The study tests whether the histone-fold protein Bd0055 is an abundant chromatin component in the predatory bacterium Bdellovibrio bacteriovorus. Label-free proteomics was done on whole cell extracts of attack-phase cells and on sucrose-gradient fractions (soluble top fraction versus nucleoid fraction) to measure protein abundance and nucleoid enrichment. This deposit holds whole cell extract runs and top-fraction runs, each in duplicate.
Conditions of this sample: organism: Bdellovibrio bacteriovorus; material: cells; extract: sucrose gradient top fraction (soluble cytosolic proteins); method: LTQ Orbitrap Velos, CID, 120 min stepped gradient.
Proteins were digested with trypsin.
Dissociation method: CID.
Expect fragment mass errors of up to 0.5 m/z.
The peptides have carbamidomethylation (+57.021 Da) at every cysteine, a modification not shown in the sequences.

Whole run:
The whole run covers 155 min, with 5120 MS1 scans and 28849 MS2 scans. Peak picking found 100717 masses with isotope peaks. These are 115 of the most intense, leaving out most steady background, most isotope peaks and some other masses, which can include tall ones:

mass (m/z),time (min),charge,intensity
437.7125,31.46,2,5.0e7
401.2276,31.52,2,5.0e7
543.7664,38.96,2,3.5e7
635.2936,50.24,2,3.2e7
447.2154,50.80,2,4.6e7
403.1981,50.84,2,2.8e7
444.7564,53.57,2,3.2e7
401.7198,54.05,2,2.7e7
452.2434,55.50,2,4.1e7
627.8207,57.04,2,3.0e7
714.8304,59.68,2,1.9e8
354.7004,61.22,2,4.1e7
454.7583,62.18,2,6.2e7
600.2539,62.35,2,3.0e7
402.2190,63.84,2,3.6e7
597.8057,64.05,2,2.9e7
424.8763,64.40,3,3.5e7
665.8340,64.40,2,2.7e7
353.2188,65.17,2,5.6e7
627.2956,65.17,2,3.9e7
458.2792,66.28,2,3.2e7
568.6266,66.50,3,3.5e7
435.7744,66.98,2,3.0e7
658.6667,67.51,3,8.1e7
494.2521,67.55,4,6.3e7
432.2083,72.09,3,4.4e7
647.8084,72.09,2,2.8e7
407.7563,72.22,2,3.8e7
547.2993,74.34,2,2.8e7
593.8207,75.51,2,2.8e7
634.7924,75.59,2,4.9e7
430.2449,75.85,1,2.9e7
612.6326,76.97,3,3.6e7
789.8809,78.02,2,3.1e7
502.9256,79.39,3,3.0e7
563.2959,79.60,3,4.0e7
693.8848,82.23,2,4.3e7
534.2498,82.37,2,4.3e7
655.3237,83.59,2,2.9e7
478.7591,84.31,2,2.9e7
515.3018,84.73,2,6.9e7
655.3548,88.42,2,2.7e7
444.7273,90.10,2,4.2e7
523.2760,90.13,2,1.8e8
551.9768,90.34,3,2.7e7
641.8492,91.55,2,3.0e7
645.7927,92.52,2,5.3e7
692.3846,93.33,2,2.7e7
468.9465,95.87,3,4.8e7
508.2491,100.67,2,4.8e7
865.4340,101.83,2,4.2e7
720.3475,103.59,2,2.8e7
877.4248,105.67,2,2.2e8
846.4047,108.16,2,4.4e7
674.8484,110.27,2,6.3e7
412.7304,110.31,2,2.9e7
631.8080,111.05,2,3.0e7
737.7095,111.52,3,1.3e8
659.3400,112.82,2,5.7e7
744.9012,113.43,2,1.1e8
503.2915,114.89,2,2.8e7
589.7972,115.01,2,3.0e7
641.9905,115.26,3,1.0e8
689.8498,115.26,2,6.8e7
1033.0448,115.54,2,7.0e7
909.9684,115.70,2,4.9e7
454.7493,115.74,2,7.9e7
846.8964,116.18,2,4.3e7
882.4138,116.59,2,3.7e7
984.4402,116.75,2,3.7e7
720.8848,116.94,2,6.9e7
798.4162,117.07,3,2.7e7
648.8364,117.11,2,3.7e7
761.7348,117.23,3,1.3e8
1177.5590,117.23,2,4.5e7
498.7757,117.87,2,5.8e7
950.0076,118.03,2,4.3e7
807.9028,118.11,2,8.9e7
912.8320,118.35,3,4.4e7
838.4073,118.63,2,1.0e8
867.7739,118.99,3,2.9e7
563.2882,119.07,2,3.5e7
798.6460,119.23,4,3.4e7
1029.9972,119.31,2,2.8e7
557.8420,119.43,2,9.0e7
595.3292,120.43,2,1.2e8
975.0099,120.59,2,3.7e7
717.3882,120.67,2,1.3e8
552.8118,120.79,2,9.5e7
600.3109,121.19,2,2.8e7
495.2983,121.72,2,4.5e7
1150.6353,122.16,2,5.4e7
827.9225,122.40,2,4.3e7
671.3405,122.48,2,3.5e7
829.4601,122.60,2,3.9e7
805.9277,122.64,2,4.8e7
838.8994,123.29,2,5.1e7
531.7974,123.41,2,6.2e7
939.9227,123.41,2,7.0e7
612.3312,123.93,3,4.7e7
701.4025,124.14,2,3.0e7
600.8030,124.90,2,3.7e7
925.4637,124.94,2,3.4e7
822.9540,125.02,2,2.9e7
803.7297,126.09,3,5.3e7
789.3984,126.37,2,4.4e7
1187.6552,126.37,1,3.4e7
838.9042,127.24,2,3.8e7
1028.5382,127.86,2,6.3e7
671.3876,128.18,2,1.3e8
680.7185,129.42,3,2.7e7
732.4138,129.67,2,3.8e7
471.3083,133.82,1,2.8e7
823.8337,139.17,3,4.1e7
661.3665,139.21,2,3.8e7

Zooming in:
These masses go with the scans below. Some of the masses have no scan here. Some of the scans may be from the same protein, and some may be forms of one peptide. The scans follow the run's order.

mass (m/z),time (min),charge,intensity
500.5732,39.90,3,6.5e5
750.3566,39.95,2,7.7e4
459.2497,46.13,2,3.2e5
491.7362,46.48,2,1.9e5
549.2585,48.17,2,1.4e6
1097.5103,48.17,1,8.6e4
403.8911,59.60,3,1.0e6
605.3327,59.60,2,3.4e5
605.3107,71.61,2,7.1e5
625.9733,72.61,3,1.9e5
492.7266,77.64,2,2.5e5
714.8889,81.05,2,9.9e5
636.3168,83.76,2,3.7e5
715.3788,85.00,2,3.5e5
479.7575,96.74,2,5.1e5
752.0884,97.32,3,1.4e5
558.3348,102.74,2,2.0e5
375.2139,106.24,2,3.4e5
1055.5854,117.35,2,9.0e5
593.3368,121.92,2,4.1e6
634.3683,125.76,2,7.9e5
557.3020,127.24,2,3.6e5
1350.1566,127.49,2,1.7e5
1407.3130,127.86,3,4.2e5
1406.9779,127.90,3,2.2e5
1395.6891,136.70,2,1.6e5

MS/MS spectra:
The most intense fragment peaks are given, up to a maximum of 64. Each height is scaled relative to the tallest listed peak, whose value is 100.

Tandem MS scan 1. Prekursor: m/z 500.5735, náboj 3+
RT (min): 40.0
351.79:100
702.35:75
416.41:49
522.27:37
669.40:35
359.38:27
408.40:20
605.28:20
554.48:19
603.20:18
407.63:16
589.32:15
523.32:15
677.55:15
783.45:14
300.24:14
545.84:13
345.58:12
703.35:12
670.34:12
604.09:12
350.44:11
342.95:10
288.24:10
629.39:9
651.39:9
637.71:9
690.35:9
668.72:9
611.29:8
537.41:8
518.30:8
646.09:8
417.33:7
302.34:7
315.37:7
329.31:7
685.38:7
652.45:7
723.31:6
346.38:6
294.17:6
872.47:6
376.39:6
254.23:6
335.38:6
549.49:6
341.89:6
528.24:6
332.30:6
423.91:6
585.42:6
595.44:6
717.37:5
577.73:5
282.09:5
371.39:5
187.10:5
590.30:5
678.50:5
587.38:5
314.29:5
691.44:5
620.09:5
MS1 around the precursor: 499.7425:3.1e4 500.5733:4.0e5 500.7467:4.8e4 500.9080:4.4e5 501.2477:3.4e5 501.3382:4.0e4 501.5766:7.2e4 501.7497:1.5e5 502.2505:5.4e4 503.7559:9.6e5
Fragment ions:
m/z 294.17: y2
m/z 522.27: y4
m/z 669.40: y5
m/z 783.45: y6
m/z 577.73: y10++
m/z 603.20: b6
m/z 302.34: b6++
m/z 717.37: b7
m/z 359.38: b7++
m/z 416.41: b8++
m/z 554.48: b10++
m/z 677.55: b12++
m/z 651.39: y5-H2O
m/z 350.44: b7-H2O++
m/z 523.32: y4 isotope
m/z 670.34: y5 isotope
Putative IDs:
  AHHSGLNNFEVM[+15.9949]K - 99%
Source protein: Galactokinase (lmbP, Q6MP39)

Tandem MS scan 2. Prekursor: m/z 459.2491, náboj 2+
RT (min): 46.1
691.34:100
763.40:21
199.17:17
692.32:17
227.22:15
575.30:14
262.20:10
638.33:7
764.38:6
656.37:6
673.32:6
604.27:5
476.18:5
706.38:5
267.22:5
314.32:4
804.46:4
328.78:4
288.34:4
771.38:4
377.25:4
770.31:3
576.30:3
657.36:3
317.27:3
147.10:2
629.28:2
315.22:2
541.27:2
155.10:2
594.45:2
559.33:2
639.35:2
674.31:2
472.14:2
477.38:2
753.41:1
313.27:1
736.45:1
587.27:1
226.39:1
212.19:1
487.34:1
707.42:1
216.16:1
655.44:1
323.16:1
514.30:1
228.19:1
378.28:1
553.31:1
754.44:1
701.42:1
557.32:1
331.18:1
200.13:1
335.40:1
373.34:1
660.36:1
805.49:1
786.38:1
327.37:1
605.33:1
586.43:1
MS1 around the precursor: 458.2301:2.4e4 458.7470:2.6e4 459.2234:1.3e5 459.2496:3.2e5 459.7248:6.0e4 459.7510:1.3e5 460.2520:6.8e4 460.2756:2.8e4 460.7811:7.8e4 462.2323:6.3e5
Fragment ions:
m/z 147.10: y1
m/z 262.20: y2
m/z 377.25: y3
m/z 476.18: y4
m/z 604.27: y5
m/z 691.34: y6
m/z 804.46: y7
m/z 227.22: b2
m/z 314.32: b3
m/z 541.27: b5
m/z 656.37: b6
m/z 771.38: b7
m/z 673.32: y6-H2O
m/z 638.33: b6-H2O
m/z 199.17: a2
m/z 378.28: y3 isotope
m/z 605.33: y5 isotope
m/z 657.36: b6 isotope
m/z 692.32: y6 isotope
m/z 805.49: y7 isotope
Putative IDs:
  LLSQVDDK - 99%
Source protein: Adenylate cyclase, putative (cyaB, Q6MRJ8)

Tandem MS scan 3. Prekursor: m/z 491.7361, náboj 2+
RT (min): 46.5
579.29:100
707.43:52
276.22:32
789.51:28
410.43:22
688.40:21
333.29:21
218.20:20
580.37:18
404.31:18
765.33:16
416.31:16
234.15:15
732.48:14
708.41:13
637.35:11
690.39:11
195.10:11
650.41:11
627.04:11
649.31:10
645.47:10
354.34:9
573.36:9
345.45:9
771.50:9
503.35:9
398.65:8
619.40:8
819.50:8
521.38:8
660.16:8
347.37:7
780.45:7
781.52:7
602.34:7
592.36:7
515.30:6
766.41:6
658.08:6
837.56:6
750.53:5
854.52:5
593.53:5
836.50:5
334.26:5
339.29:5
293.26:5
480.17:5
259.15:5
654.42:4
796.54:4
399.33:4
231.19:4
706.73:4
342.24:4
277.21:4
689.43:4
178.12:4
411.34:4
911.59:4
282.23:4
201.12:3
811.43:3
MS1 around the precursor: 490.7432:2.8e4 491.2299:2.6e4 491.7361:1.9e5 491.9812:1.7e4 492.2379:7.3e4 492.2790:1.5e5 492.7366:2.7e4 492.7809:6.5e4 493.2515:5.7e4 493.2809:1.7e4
Fragment ions:
m/z 218.20: y2
m/z 333.29: y3
m/z 579.29: y5
m/z 707.43: y6
m/z 354.34: y6++
m/z 854.52: y7
m/z 911.59: y8
m/z 276.22: b3
m/z 404.31: b4
m/z 503.35: b5
m/z 650.41: b6
m/z 765.33: b7
m/z 201.12: y2-NH3
m/z 690.39: y6-NH3
m/z 837.56: y7-NH3
m/z 819.50: b8-NH3
m/z 580.37: y5 isotope
m/z 708.41: y6 isotope
m/z 766.41: b7 isotope
Putative IDs:
  AGFQVM[+15.9949]DAK - 99%
Source protein: Galactokinase (lmbP, Q6MP39)

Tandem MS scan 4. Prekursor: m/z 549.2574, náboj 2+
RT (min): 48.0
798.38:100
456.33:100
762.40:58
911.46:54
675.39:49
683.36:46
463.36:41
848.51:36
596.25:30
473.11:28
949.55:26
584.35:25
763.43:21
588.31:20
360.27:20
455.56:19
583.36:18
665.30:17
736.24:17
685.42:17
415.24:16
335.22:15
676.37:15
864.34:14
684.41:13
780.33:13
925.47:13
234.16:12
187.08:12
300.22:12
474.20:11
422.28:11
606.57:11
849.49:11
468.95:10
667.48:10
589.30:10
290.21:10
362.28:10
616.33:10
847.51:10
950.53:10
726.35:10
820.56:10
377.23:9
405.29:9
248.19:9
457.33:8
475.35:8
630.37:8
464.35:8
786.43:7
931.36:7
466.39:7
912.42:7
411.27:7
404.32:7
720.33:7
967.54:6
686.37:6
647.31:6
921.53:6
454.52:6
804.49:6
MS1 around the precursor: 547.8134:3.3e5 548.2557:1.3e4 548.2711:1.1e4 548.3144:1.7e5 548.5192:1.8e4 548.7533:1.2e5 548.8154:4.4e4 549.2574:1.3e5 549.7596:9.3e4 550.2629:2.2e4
Fragment ions:
m/z 234.16: y2
m/z 362.28: y3
m/z 596.25: y5
m/z 683.36: y6
m/z 798.38: y7
m/z 911.46: y8
m/z 456.33: y8++
m/z 187.08: b2
m/z 300.22: b3
m/z 415.24: b4
m/z 665.30: b6
m/z 736.24: b7
m/z 864.34: b8
m/z 780.33: y7-H2O
m/z 647.31: b6-H2O
m/z 684.41: y6 isotope
m/z 912.42: y8 isotope
Putative IDs:
  GEIDSYAQSK - 99%
Source protein: Iron-sulfur cluster carrier protein (mrp, Q6MNU8)

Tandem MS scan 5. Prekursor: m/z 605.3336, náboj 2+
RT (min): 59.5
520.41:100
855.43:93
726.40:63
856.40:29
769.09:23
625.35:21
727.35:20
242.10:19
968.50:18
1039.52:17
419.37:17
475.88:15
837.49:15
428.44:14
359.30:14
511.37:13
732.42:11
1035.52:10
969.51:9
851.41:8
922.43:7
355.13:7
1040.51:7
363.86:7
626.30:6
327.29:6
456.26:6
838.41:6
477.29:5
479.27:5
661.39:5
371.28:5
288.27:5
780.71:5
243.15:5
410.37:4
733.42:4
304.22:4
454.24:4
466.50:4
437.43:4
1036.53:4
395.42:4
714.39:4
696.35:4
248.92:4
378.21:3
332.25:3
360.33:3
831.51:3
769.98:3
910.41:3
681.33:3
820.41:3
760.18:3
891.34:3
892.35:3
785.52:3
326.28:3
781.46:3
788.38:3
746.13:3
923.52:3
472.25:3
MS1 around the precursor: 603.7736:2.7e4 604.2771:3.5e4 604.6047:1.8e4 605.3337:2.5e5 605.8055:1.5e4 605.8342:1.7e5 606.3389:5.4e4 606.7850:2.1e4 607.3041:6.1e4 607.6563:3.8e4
Fragment ions:
m/z 288.27: y2
m/z 359.30: y3
m/z 625.35: y5
m/z 726.40: y6
m/z 855.43: y7
m/z 428.44: y7++
m/z 968.50: y8
m/z 1039.52: y9
m/z 520.41: y9++
m/z 242.10: b3
m/z 355.13: b4
m/z 714.39: b7
m/z 851.41: b8
m/z 922.43: b9
m/z 1035.52: b10
m/z 479.27: y4-NH3
m/z 837.49: y7-H2O
m/z 419.37: y7-H2O++
m/z 475.88: y8-H2O++
m/z 511.37: y9-H2O++
m/z 696.35: b7-H2O
m/z 327.29: a4
m/z 456.26: a5
m/z 360.33: y3 isotope
m/z 626.30: y5 isotope
m/z 727.35: y6 isotope
m/z 856.40: y7 isotope
m/z 923.52: b9 isotope
m/z 969.51: y8 isotope
m/z 1036.53: b10 isotope
m/z 1040.51: y9 isotope
Putative IDs:
  GIAIETEHAIR - 99%
Source protein: Galactokinase (lmbP, Q6MP39)

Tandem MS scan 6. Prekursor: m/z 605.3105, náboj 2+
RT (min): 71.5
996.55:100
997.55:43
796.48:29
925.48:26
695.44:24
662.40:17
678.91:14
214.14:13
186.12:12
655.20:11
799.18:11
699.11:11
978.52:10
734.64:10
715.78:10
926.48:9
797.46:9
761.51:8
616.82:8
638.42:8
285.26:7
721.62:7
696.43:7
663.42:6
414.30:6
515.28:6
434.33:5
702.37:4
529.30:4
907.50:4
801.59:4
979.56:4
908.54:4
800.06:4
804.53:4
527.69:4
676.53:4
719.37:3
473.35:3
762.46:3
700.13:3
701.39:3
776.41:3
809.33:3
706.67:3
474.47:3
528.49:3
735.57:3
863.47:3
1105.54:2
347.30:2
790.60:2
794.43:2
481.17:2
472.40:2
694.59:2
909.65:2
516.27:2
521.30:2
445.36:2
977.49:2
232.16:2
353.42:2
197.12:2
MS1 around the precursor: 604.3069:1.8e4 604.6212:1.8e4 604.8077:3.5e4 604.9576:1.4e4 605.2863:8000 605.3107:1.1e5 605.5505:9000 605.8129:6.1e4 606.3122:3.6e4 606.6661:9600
Fragment ions:
m/z 347.30: y3
m/z 434.33: y4
m/z 638.42: y6
m/z 695.44: y7
m/z 796.48: y8
m/z 925.48: y9
m/z 996.55: y10
m/z 214.14: b2
m/z 285.26: b3
m/z 414.30: b4
m/z 515.28: b5
m/z 719.37: b7
m/z 776.41: b8
m/z 863.47: b9
m/z 473.35: y5-H2O
m/z 907.50: y9-H2O
m/z 978.52: y10-H2O
m/z 197.12: b2-NH3
m/z 701.39: b7-H2O
m/z 702.37: b7-NH3
m/z 186.12: a2
m/z 516.27: b5 isotope
m/z 696.43: y7 isotope
m/z 797.46: y8 isotope
m/z 926.48: y9 isotope
m/z 997.55: y10 isotope
Putative IDs:
  NVAETGFGSSLK - 99%
Source protein: PorV/PorQ family protein (Bd3145, Q6MIL0)

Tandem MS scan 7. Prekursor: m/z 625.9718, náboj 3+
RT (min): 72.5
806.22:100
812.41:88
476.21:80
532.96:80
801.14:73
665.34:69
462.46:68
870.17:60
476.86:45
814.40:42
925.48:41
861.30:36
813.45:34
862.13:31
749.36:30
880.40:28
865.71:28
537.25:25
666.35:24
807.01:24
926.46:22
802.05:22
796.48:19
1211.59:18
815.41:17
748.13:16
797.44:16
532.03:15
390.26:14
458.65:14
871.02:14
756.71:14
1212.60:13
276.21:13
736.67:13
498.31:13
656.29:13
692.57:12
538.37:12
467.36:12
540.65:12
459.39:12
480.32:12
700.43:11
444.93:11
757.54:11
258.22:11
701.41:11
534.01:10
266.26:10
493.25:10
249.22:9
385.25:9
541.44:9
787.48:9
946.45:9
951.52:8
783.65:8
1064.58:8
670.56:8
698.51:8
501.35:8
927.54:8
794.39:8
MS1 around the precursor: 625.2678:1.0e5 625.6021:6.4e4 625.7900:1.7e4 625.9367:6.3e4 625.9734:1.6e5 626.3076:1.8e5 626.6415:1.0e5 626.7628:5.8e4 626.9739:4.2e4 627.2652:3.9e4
Fragment ions:
m/z 276.21: y2
m/z 665.34: y5
m/z 812.41: y6
m/z 925.48: y7
m/z 532.03: y8++
m/z 692.57: y11++
m/z 756.71: y12++
m/z 806.22: y13++
m/z 870.17: y14++
m/z 266.26: b2
m/z 493.25: b4
m/z 656.29: b5
m/z 814.40: b7
m/z 951.52: b8
m/z 476.21: b8++
m/z 1064.58: b9
m/z 532.96: b9++
m/z 1211.59: b10
m/z 736.67: b12++
m/z 801.14: b13++
m/z 865.71: b14++
m/z 794.39: y6-H2O
m/z 467.36: b8-H2O++
m/z 666.35: y5 isotope
m/z 813.45: y6 isotope
m/z 815.41: b7 isotope
m/z 926.46: y7 isotope
m/z 1212.60: b10 isotope
Putative IDs:
  HQVQYTGHLFPYEEK - 99%
Source protein: Cys-tRNA(Pro)/Cys-tRNA(Cys) deacylase (Bd2844, Q6MJD5)

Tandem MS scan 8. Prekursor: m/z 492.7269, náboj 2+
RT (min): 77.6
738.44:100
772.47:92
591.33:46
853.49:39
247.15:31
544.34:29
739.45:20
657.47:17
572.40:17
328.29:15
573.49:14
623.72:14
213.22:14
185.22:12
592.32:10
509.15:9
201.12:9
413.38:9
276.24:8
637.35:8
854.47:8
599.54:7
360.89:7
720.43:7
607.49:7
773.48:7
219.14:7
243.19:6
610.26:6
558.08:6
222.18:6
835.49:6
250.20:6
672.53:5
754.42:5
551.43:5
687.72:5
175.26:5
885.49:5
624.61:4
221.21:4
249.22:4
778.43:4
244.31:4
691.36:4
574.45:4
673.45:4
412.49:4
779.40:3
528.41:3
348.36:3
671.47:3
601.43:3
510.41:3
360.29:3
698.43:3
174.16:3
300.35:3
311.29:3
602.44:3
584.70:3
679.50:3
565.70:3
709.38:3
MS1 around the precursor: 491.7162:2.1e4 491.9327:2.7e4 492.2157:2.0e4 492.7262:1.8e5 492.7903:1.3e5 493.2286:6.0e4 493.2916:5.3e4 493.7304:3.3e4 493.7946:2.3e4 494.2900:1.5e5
Fragment ions:
m/z 175.26: y1
m/z 276.24: y2
m/z 591.33: y5
m/z 738.44: y6
m/z 853.49: y7
m/z 247.15: b2
m/z 509.15: b4
m/z 610.26: b5
m/z 709.38: b6
m/z 720.43: y6-H2O
m/z 835.49: y7-H2O
m/z 691.36: b6-H2O
m/z 219.14: a2
m/z 592.32: y5 isotope
m/z 739.45: y6 isotope
m/z 854.47: y7 isotope
Putative IDs:
  MDFDTVTR - 99%
Source protein: Scaffold protein for iron-sulfur cluster assembly (sufA, Q6MNP9)

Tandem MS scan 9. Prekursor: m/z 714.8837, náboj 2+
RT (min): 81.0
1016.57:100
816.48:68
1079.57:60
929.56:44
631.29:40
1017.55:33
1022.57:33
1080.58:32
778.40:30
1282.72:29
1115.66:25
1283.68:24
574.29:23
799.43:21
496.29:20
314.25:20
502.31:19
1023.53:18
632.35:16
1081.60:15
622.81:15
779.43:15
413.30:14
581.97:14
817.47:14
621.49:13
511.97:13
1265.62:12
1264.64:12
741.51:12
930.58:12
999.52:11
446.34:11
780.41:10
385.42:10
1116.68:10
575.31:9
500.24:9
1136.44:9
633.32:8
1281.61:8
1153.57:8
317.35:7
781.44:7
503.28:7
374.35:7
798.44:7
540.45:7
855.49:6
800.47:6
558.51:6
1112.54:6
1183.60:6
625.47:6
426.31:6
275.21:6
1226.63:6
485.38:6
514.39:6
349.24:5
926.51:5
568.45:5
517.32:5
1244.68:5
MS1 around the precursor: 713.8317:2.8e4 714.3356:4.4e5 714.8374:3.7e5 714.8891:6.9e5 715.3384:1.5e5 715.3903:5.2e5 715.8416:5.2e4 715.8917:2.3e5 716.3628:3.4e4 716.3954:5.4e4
Fragment ions:
m/z 317.35: y3
m/z 446.34: y4
m/z 517.32: y5
m/z 574.29: y6
m/z 816.48: y8
m/z 929.56: y9
m/z 1016.57: y10
m/z 1115.66: y11
m/z 558.51: y11++
m/z 1244.68: y12
m/z 622.81: y12++
m/z 314.25: b3
m/z 413.30: b4
m/z 500.24: b5
m/z 741.51: b7
m/z 855.49: b8
m/z 1112.54: b11
m/z 1183.60: b12
m/z 1282.72: b13
m/z 798.44: y8-H2O
m/z 799.43: y8-NH3
m/z 999.52: y10-NH3
m/z 1226.63: y12-H2O
m/z 1264.64: b13-H2O
m/z 1265.62: b13-NH3
m/z 575.31: y6 isotope
m/z 800.47: y8-NH3 isotope
m/z 817.47: y8 isotope
m/z 930.58: y9 isotope
m/z 1017.55: y10 isotope
m/z 1116.68: y11 isotope
m/z 1283.68: b13 isotope
Putative IDs:
  LAEVSLQNGAEAVK - 90%
Source protein: Galactokinase (lmbP, Q6MP39)

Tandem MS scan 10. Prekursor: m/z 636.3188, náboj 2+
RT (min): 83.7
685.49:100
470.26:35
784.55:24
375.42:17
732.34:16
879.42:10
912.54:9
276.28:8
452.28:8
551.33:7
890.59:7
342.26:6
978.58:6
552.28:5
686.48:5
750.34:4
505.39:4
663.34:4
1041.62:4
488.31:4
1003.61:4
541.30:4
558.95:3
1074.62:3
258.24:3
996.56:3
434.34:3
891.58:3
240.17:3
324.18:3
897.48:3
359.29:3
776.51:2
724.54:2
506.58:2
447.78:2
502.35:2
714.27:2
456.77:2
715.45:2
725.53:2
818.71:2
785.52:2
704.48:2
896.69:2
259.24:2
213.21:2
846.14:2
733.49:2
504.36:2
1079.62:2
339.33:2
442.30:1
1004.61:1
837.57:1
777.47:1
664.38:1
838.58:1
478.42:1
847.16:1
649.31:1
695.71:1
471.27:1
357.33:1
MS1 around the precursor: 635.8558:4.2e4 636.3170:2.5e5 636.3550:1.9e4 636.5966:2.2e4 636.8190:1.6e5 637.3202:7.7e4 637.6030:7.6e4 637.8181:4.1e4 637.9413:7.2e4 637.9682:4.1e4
Fragment ions:
m/z 276.28: y2
m/z 375.42: y3
m/z 685.49: y5
m/z 784.55: y6
m/z 912.54: y7
m/z 1041.62: y8
m/z 488.31: b4
m/z 750.34: b6
m/z 897.48: b7
m/z 996.56: b8
m/z 258.24: y2-H2O
m/z 505.39: y4-NH3
m/z 342.26: b3-H2O
m/z 470.26: b4-H2O
m/z 732.34: b6-H2O
m/z 879.42: b7-H2O
m/z 978.58: b8-H2O
m/z 686.48: y5 isotope
m/z 785.52: y6 isotope
Putative IDs:
  ETEQVYFVTR - 99%
Source protein: Porin (Bd0425, Q6MQN6)

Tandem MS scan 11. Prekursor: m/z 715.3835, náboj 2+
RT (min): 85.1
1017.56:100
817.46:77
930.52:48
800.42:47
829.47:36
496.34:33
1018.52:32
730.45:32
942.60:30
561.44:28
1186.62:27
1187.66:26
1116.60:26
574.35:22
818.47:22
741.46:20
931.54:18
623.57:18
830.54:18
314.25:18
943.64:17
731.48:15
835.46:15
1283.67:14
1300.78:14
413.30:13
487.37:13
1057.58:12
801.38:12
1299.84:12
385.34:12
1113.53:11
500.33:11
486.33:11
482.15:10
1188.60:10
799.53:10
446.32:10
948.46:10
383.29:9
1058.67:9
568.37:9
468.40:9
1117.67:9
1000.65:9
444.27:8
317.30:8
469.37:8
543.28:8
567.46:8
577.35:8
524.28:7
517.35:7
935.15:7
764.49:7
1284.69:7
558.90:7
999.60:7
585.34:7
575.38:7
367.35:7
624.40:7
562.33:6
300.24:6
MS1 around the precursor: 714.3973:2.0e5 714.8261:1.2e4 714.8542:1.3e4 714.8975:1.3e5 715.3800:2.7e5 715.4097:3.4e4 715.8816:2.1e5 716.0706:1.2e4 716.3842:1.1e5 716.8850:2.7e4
Against scan 9, this peptide measures about 1.00 Da heavier. Recurring here: scan 9's b4, b5, b7, y3, y4, y5, y6 and y11++.
Fragment ions:
m/z 317.30: y3
m/z 446.32: y4
m/z 517.35: y5
m/z 574.35: y6
m/z 817.46: y8
m/z 930.52: y9
m/z 1017.56: y10
m/z 1116.60: y11
m/z 558.90: y11++
m/z 623.57: y12++
m/z 314.25: b3
m/z 413.30: b4
m/z 500.33: b5
m/z 741.46: b7
m/z 1113.53: b11
m/z 1283.67: b13
m/z 300.24: y3-NH3
m/z 800.42: y8-NH3
m/z 999.60: y10-H2O
m/z 385.34: a4
m/z 585.34: a6
m/z 575.38: y6 isotope
m/z 801.38: y8-NH3 isotope
m/z 818.47: y8 isotope
m/z 931.54: y9 isotope
m/z 1018.52: y10 isotope
m/z 1117.67: y11 isotope
m/z 1284.69: b13 isotope
Putative IDs:
  LAEVSLQN[+0.9840]GAEAVK - 98%
Source protein: Galactokinase (lmbP, Q6MP39)

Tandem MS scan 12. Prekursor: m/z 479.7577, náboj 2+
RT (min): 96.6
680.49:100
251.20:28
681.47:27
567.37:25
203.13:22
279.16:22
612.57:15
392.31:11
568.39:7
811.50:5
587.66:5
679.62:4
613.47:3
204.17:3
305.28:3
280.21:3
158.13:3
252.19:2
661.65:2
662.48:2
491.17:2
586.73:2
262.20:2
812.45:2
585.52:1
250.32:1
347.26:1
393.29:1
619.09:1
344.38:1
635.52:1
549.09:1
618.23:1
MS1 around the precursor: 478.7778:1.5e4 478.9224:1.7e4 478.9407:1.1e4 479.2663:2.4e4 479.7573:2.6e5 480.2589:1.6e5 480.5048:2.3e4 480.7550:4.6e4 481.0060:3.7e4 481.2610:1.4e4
Fragment ions:
m/z 204.17: y2
m/z 305.28: y3
m/z 567.37: y5
m/z 680.49: y6
m/z 811.50: y7
m/z 279.16: b2
m/z 392.31: b3
m/z 251.20: a2
m/z 393.29: b3 isotope
m/z 568.39: y5 isotope
m/z 681.47: y6 isotope
Putative IDs:
  FMLVYTGK - 99%
Source protein: Galactokinase (lmbP, Q6MP39)

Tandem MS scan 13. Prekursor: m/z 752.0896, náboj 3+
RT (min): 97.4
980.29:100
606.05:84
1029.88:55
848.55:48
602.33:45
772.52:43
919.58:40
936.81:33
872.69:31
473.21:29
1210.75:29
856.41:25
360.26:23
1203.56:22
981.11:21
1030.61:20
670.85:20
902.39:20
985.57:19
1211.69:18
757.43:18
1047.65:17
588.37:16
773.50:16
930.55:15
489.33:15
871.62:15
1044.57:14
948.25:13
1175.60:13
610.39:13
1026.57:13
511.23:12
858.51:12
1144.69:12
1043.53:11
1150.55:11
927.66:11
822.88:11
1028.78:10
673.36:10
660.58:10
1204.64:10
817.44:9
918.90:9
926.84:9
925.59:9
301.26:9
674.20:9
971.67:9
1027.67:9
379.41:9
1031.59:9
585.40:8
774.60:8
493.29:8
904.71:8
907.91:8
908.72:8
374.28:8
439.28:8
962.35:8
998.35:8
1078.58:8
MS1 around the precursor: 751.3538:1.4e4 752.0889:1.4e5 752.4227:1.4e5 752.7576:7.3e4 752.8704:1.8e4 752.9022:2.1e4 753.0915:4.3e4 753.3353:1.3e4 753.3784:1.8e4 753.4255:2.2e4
Fragment ions:
m/z 374.28: y3
m/z 489.33: y4
m/z 588.37: y5
m/z 772.52: y7
m/z 871.62: y8
m/z 985.57: y9
m/z 1210.75: y11
m/z 606.05: y11++
m/z 822.88: y15++
m/z 872.69: y16++
m/z 936.81: y18++
m/z 980.29: y19++
m/z 1029.88: y20++
m/z 1078.58: y21++
m/z 511.23: b6
m/z 610.39: b7
m/z 757.43: b8
m/z 856.41: b9
m/z 1044.57: b11
m/z 1026.57: b11-H2O
m/z 493.29: b6-H2O or y9++
m/z 773.50: y7 isotope
m/z 1027.67: b11-H2O isotope
m/z 1211.69: y11 isotope
Putative IDs:
  VPVSGAVM[+15.9949]VSTPQNVALVDVKK - 99%
Source protein: Iron-sulfur cluster carrier protein (mrp, Q6MNU8)

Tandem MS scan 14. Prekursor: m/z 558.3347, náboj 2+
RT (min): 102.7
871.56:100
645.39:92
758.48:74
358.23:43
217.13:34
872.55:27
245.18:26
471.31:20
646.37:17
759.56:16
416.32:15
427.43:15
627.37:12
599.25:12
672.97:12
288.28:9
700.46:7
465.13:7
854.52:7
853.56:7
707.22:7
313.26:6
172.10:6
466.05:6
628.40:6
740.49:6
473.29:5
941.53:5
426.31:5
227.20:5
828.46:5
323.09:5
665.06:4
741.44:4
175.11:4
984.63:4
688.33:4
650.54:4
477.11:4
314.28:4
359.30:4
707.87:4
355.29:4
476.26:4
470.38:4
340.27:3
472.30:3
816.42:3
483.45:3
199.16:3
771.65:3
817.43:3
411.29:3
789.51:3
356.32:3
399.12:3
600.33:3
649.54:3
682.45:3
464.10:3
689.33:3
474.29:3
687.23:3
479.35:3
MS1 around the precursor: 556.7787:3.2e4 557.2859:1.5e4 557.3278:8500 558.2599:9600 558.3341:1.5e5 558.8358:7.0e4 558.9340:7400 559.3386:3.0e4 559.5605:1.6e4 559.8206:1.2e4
Fragment ions:
m/z 175.11: y1
m/z 288.28: y2
m/z 416.32: y3
m/z 645.39: y5
m/z 758.48: y6
m/z 871.56: y7
m/z 984.63: y8
m/z 245.18: b2
m/z 358.23: b3
m/z 471.31: b4
m/z 599.25: b5
m/z 700.46: b6
m/z 828.46: b7
m/z 941.53: b8
m/z 627.37: y5-H2O
m/z 740.49: y6-H2O
m/z 853.56: y7-H2O
m/z 854.52: y7-NH3
m/z 427.43: y7-H2O++
m/z 227.20: b2-H2O
m/z 340.27: b3-H2O
m/z 682.45: b6-H2O
m/z 217.13: a2
m/z 359.30: b3 isotope
m/z 472.30: b4 isotope
m/z 600.33: b5 isotope
m/z 646.37: y5 isotope
m/z 759.56: y6 isotope
m/z 872.55: y7 isotope
Putative IDs:
  MILLQTQLR - 99%
Source protein: Galactokinase (lmbP, Q6MP39)

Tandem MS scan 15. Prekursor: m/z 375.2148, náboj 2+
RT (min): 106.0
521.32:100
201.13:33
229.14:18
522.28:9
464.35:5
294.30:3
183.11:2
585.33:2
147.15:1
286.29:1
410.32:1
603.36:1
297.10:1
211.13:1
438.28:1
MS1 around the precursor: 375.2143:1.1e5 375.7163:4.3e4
Fragment ions:
m/z 147.15: y1
m/z 294.30: y2
m/z 464.35: y4
m/z 521.32: y5
m/z 229.14: b2
m/z 603.36: b6
m/z 211.13: b2-H2O
m/z 438.28: b5-H2O
m/z 585.33: b6-H2O
m/z 201.13: a2
m/z 522.28: y5 isotope
Putative IDs:
  DLGGLFK - 99%
Source protein: Galactokinase (lmbP, Q6MP39)

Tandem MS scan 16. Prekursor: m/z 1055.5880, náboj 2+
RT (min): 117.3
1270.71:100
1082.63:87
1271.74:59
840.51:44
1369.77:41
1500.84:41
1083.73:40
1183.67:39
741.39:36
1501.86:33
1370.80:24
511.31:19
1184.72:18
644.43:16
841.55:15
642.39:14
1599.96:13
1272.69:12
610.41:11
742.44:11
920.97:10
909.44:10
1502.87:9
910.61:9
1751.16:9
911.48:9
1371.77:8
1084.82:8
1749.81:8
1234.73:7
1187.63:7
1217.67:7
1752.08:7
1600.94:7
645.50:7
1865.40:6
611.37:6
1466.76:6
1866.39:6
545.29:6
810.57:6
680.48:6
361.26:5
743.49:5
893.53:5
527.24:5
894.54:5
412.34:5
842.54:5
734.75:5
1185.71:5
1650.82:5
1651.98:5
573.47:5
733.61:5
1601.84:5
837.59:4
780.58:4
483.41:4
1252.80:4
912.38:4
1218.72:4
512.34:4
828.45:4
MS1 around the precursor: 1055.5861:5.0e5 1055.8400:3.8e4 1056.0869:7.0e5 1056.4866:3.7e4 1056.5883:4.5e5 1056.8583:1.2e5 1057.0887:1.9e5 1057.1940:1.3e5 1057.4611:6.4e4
Fragment ions:
m/z 361.26: y3
m/z 573.47: y5
m/z 644.43: y6
m/z 743.49: y7
m/z 1082.63: y10
m/z 1183.67: y11
m/z 1270.71: y12
m/z 1369.77: y13
m/z 1500.84: y14
m/z 1599.96: y15
m/z 511.31: b6
m/z 610.41: b7
m/z 741.39: b8
m/z 840.51: b9
m/z 1466.76: b15
m/z 1650.82: b17
m/z 1252.80: y12-H2O
m/z 909.44: b10-H2O
m/z 412.34: a5
m/z 483.41: a6
m/z 512.34: b6 isotope
m/z 645.50: y6 isotope
m/z 742.44: b8 isotope
m/z 841.55: b9 isotope
m/z 1083.73: y10 isotope
m/z 1184.72: y11 isotope
m/z 1271.74: y12 isotope
m/z 1370.80: y13 isotope
m/z 1501.86: y14 isotope
m/z 1600.94: y15 isotope
m/z 1651.98: b17 isotope
Putative IDs:
  VPVSGAVMVSTPQNVALVDVK - 99%
Source protein: Iron-sulfur cluster carrier protein (mrp, Q6MNU8)

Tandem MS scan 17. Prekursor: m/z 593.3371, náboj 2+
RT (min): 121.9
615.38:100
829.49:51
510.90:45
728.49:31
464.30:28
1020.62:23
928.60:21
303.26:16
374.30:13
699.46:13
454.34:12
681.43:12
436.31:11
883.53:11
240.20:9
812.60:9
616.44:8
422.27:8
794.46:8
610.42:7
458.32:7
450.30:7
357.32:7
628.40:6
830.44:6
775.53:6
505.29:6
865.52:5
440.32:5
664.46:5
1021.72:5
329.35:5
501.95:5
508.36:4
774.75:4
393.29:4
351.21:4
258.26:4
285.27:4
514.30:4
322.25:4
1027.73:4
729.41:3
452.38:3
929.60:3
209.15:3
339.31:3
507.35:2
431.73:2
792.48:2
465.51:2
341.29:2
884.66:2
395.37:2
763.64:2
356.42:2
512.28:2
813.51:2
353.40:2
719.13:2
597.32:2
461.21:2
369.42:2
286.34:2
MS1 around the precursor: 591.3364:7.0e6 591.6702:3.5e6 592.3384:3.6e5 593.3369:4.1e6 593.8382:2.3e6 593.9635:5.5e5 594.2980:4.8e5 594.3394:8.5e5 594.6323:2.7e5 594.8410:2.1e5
Fragment ions:
m/z 303.26: y2
m/z 374.30: y3
m/z 615.38: y6
m/z 728.49: y7
m/z 829.49: y8
m/z 928.60: y9
m/z 1027.73: y10
m/z 258.26: b3
m/z 357.32: b4
m/z 458.32: b5
m/z 628.40: b7
m/z 699.46: b8
m/z 812.60: b9
m/z 883.53: b10
m/z 1020.62: b11
m/z 510.90: b11++
m/z 285.27: y2-H2O
m/z 240.20: b3-H2O
m/z 339.31: b4-H2O
m/z 440.32: b5-H2O
m/z 610.42: b7-H2O
m/z 681.43: b8-H2O
m/z 794.46: b9-H2O
m/z 865.52: b10-H2O
m/z 329.35: a4
m/z 616.44: y6 isotope
m/z 729.41: y7 isotope
m/z 813.51: b9 isotope
m/z 830.44: y8 isotope
m/z 884.66: b10 isotope
m/z 929.60: y9 isotope
m/z 1021.72: b11 isotope
Putative IDs:
  ASVVTLGALAHF - 99%
Source protein: Porin (Bd0425, Q6MQN6)

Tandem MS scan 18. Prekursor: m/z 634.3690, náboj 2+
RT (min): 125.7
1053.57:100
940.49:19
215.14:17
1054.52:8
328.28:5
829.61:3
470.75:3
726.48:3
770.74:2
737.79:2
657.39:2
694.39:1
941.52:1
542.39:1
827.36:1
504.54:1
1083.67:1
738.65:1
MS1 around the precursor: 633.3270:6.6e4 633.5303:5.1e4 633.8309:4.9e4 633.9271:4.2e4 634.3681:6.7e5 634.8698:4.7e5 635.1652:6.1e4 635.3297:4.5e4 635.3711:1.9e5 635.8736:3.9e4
Fragment ions:
m/z 215.14: y2
m/z 328.28: y3
m/z 726.48: y6
m/z 542.39: b5
m/z 827.36: b7
m/z 940.49: b8
m/z 470.75: b8++
m/z 1053.57: b9
m/z 941.52: b8 isotope
m/z 1054.52: b9 isotope
Putative IDs:
  IADEIRELLPV - 99%
Source protein: Iron-sulfur cluster carrier protein (mrp, Q6MNU8)

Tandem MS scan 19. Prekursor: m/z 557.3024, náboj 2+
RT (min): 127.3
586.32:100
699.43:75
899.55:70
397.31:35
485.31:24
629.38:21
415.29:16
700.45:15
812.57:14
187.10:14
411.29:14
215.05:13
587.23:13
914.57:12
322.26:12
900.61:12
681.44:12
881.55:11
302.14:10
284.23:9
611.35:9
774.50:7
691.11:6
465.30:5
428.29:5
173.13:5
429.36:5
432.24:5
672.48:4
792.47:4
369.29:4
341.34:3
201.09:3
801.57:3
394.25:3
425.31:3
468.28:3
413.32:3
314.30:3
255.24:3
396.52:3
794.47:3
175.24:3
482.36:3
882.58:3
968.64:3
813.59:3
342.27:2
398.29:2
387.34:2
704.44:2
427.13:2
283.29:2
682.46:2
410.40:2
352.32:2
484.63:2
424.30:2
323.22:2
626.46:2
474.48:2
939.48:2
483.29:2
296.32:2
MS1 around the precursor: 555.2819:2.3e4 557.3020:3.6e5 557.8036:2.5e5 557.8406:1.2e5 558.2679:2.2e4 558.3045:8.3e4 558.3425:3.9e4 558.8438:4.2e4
Fragment ions:
m/z 175.24: y1
m/z 322.26: y2
m/z 485.31: y3
m/z 586.32: y4
m/z 699.43: y5
m/z 812.57: y6
m/z 899.55: y7
m/z 215.05: b2
m/z 302.14: b3
m/z 415.29: b4
m/z 629.38: b6
m/z 792.47: b7
m/z 939.48: b8
m/z 468.28: y3-NH3
m/z 681.44: y5-H2O
m/z 794.47: y6-H2O
m/z 881.55: y7-H2O
m/z 284.23: b3-H2O
m/z 397.31: b4-H2O
m/z 611.35: b6-H2O
m/z 774.50: b7-H2O
m/z 187.10: a2
m/z 398.29: b4-H2O isotope
m/z 587.23: y4 isotope
m/z 700.45: y5 isotope
m/z 813.59: y6 isotope
m/z 900.61: y7 isotope
Putative IDs:
  DVSLLTYFR - 99%
Source protein: Adenylate cyclase, putative (cyaB, Q6MRJ8)

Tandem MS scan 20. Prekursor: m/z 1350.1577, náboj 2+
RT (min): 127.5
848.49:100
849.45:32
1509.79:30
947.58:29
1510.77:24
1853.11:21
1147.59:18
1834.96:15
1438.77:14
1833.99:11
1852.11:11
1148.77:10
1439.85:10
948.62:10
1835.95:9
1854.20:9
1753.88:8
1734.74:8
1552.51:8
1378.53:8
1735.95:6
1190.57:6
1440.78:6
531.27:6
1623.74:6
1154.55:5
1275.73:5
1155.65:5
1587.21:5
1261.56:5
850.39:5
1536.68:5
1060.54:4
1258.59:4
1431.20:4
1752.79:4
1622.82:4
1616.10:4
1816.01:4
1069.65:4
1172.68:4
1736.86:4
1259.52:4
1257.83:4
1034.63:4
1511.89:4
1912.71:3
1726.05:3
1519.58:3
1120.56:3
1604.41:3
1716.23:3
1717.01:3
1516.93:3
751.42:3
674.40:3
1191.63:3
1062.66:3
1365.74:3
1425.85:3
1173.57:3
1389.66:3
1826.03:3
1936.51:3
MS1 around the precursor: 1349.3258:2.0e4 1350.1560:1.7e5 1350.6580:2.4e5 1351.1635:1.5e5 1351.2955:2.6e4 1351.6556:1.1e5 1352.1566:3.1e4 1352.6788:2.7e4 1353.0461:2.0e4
Fragment ions:
m/z 531.27: y5
m/z 751.42: y7
m/z 848.49: y8
m/z 947.58: y9
m/z 1147.59: y11
m/z 1275.73: y12
m/z 1438.77: y13
m/z 1509.79: y14
m/z 1190.57: b10
m/z 1261.56: b11
m/z 1752.79: b15
m/z 1257.83: y12-H2O
m/z 1258.59: y12-NH3
m/z 1172.68: b10-H2O
m/z 1734.74: b15-H2O
m/z 1833.99: b16-H2O
m/z 1834.96: b16-NH3
m/z 849.45: y8 isotope
m/z 948.62: y9 isotope
m/z 1148.77: y11 isotope
m/z 1191.63: b10 isotope
m/z 1259.52: y12-NH3 isotope
m/z 1439.85: y13 isotope
m/z 1510.77: y14 isotope
m/z 1835.95: b16-NH3 isotope
Putative IDs:
  YENAFYSTTIAYQSIVPGYGEGLR - 90%
Source protein: Porin (Bd0425, Q6MQN6)

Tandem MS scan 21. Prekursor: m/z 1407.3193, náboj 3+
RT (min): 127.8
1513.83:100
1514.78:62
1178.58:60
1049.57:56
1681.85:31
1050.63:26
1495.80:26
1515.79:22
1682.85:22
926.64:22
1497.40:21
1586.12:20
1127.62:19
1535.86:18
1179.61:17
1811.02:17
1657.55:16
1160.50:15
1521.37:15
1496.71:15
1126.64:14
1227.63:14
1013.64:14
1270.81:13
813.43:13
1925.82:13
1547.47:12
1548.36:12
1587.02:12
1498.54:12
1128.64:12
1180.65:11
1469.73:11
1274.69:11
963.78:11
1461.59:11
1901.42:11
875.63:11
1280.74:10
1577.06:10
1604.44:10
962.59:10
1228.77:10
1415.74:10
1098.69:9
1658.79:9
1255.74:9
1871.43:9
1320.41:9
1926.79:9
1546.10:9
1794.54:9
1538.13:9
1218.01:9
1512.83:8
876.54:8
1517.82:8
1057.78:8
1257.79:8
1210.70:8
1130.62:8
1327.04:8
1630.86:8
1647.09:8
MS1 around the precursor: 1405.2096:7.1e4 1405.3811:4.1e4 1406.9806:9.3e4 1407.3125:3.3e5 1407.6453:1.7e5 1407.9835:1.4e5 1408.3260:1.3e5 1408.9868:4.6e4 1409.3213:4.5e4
Fragment ions:
m/z 875.63: y7
m/z 962.59: y8
m/z 1049.57: y9
m/z 1178.58: y10
m/z 1535.86: y13
m/z 1682.85: y14
m/z 1925.82: y16
m/z 1461.59: y26++
m/z 1497.40: y27++
m/z 1604.44: y29++
m/z 813.43: b7
m/z 1013.64: b9
m/z 1126.64: b10
m/z 1227.63: b11
m/z 1513.83: b15
m/z 1794.54: b33++
m/z 1274.69: y11-NH3
m/z 1210.70: b11-NH3
m/z 1280.74: b12-H2O
m/z 1495.80: b15-H2O
m/z 1057.78: b21-H2O++
m/z 1512.83: b28-H2O++
m/z 1098.69: a10
m/z 926.64: b19-H2O++ or b8
m/z 1050.63: y9 isotope
m/z 1179.61: y10 isotope
m/z 1228.77: b11 isotope
m/z 1496.71: b15-H2O isotope
m/z 1514.78: b15 isotope
m/z 1926.79: y16 isotope
Putative IDs:
  REDGQINLSLTAGGTPGAMDFYNEFQ[+0.9840]DIESSNQTEQQK - 30%
  REDGQINLSLTAGGTPGAMDFYN[+0.9840]EFQDIESSNQTEQQK - 30%
  REDGQINLSLTAGGTPGAMDFYNEFQDIESSNQTEQQK picked at isotope +1 - 15%
  REDGQINLSLTAGGTPGAMDFYNEFQDIESSN[+0.9840]QTEQQK - 5%
Source protein: PorV/PorQ family protein (Bd3145, Q6MIL0), if the peptide is right

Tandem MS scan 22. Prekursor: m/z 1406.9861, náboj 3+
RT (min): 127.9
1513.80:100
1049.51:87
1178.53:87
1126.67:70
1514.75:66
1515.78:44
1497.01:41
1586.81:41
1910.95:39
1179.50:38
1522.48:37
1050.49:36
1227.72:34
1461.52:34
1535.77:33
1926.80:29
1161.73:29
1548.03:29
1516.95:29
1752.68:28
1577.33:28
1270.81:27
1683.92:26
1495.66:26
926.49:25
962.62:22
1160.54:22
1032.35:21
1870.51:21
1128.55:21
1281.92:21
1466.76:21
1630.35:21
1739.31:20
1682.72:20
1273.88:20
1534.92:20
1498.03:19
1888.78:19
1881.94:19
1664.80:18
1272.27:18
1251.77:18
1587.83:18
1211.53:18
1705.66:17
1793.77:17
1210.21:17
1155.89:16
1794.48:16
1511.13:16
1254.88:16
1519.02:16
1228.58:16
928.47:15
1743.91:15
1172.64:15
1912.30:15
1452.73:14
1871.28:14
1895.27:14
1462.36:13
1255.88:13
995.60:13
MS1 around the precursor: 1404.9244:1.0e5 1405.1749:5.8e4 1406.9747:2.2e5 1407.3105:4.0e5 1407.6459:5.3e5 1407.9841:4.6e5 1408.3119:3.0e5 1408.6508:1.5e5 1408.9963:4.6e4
Fragment ions:
m/z 962.62: y8
m/z 1049.51: y9
m/z 1178.53: y10
m/z 1461.52: y26++
m/z 1497.01: y27++
m/z 926.49: b8
m/z 1126.67: b10
m/z 1227.72: b11
m/z 1513.80: b15
m/z 1160.54: y10-H2O
m/z 1664.80: y14-NH3
m/z 995.60: b9-H2O
m/z 1793.77: y15-NH3 or b33++
m/z 1050.49: y9 isotope
m/z 1179.50: y10 isotope
m/z 1228.58: b11 isotope
m/z 1514.75: b15 isotope
Putative IDs:
  REDGQINLSLTAGGTPGAMDFYNEFQDIESSNQTEQQK - 90%
Source protein: PorV/PorQ family protein (Bd3145, Q6MIL0)

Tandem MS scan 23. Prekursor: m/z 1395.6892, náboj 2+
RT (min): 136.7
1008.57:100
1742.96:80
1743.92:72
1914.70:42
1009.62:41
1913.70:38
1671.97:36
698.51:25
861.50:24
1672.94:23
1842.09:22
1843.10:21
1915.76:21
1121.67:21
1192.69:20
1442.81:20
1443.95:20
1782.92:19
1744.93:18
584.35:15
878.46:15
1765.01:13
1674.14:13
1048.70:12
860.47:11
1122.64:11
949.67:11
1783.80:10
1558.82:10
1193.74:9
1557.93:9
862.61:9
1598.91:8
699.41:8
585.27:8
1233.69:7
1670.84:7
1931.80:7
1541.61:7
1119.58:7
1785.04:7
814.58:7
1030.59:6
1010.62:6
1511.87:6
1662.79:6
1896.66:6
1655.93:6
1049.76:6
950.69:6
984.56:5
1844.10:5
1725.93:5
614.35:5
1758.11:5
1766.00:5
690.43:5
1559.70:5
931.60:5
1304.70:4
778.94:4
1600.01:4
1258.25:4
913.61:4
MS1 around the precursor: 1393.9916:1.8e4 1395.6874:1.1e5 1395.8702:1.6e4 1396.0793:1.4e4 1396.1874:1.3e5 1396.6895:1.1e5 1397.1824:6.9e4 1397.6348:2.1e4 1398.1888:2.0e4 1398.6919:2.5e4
Fragment ions:
m/z 584.35: y6
m/z 698.51: y7
m/z 861.50: y8
m/z 1008.57: y9
m/z 1121.67: y10
m/z 1192.69: y11
m/z 1442.81: y13
m/z 1557.93: y14
m/z 1671.97: y15
m/z 1742.96: y16
m/z 1842.09: y17
m/z 878.46: b9
m/z 949.67: b10
m/z 1048.70: b11
m/z 1119.58: b12
m/z 1233.69: b13
m/z 1511.87: b15
m/z 1598.91: b16
m/z 1782.92: b18
m/z 1725.93: y16-NH3
m/z 614.35: b7-H2O
m/z 860.47: b9-H2O
m/z 931.60: b10-H2O
m/z 1030.59: b11-H2O
m/z 1765.01: b18-H2O
m/z 699.41: y7 isotope
m/z 862.61: y8 isotope
m/z 950.69: b10 isotope
m/z 1009.62: y9 isotope
m/z 1049.76: b11 isotope
m/z 1122.64: y10 isotope
m/z 1193.74: y11 isotope
m/z 1443.95: y13 isotope
m/z 1558.82: y14 isotope
m/z 1600.01: b16 isotope
m/z 1672.94: y15 isotope
m/z 1743.92: y16 isotope
m/z 1783.80: b18 isotope
m/z 1843.10: y17 isotope
Putative IDs:
  ALGM[+15.9949]GDAFVAVANDYSAIFYNPAGLAR - 99%
Source protein: PorV/PorQ family protein (Bd3145, Q6MIL0)

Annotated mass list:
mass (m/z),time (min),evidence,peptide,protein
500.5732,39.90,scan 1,AHHSGLNNFEVM[+15.9949]K,lmbP
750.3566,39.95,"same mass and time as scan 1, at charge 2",AHHSGLNNFEVM[+15.9949]K,lmbP
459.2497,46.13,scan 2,LLSQVDDK,cyaB
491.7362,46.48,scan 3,AGFQVM[+15.9949]DAK,lmbP
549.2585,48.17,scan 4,GEIDSYAQSK,mrp
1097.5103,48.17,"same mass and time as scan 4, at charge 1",GEIDSYAQSK,mrp
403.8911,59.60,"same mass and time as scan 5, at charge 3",GIAIETEHAIR,lmbP
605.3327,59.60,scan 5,GIAIETEHAIR,lmbP
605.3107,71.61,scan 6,NVAETGFGSSLK,PorV/PorQ family protein (Q6MIL0)
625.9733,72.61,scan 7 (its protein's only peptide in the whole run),HQVQYTGHLFPYEEK,Cys-tRNA(Pro)/Cys-tRNA(Cys) deacylase (Q6MJD5) (rests on one peptide)
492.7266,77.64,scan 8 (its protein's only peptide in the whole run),MDFDTVTR,sufA (rests on one peptide)
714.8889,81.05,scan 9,LAEVSLQNGAEAVK,lmbP
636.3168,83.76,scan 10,ETEQVYFVTR,Porin (Q6MQN6)
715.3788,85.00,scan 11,LAEVSLQN[+0.9840]GAEAVK,lmbP
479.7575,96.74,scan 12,FMLVYTGK,lmbP
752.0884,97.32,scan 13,VPVSGAVM[+15.9949]VSTPQNVALVDVKK,mrp
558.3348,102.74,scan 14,MILLQTQLR,lmbP
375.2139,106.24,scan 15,DLGGLFK,lmbP
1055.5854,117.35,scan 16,VPVSGAVMVSTPQNVALVDVK,mrp
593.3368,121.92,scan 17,ASVVTLGALAHF,Porin (Q6MQN6)
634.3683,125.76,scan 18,IADEIRELLPV,mrp
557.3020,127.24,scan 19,DVSLLTYFR,cyaB
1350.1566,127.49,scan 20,YENAFYSTTIAYQSIVPGYGEGLR,Porin (Q6MQN6)
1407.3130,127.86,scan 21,REDGQINLSLTAGGTPGAMDFYNEFQ[+0.9840]DIESSNQTEQQK (only a guess),"PorV/PorQ family protein (Q6MIL0), if the peptide is right"
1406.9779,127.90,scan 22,REDGQINLSLTAGGTPGAMDFYNEFQDIESSNQTEQQK,PorV/PorQ family protein (Q6MIL0)
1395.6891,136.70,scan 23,ALGM[+15.9949]GDAFVAVANDYSAIFYNPAGLAR,PorV/PorQ family protein (Q6MIL0)

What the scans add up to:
- Scans 1, 3, 5, 9, 11, 12, 14 and 15: 7 peptides of Galactokinase (lmbP, Q6MP39). These scans cover residues 81-89, 194-214, 232-242, 248-254, 275-288 and 317-325 of its 330 residues.
- Scans 2 and 19: 2 peptides of Adenylate cyclase, putative (cyaB, Q6MRJ8). These scans cover residues 378-385 and 439-447 of its 649 residues.
- Scans 4, 13, 16 and 18: 4 peptides of Iron-sulfur cluster carrier protein (mrp, Q6MNU8). These scans cover residues 149-170, 207-216 and 256-266 of its 266 residues.
- Scans 6, 22 and 23: 3 peptides of PorV/PorQ family protein (Bd3145, Q6MIL0). These scans cover residues 39-103 and 259-270 of its 393 residues. Scan 21 may belong here too.
- Scans 10, 17 and 20: 3 peptides of Porin (Bd0425, Q6MQN6). These scans cover residues 69-78, 133-156 and 336-347 of its 347 residues.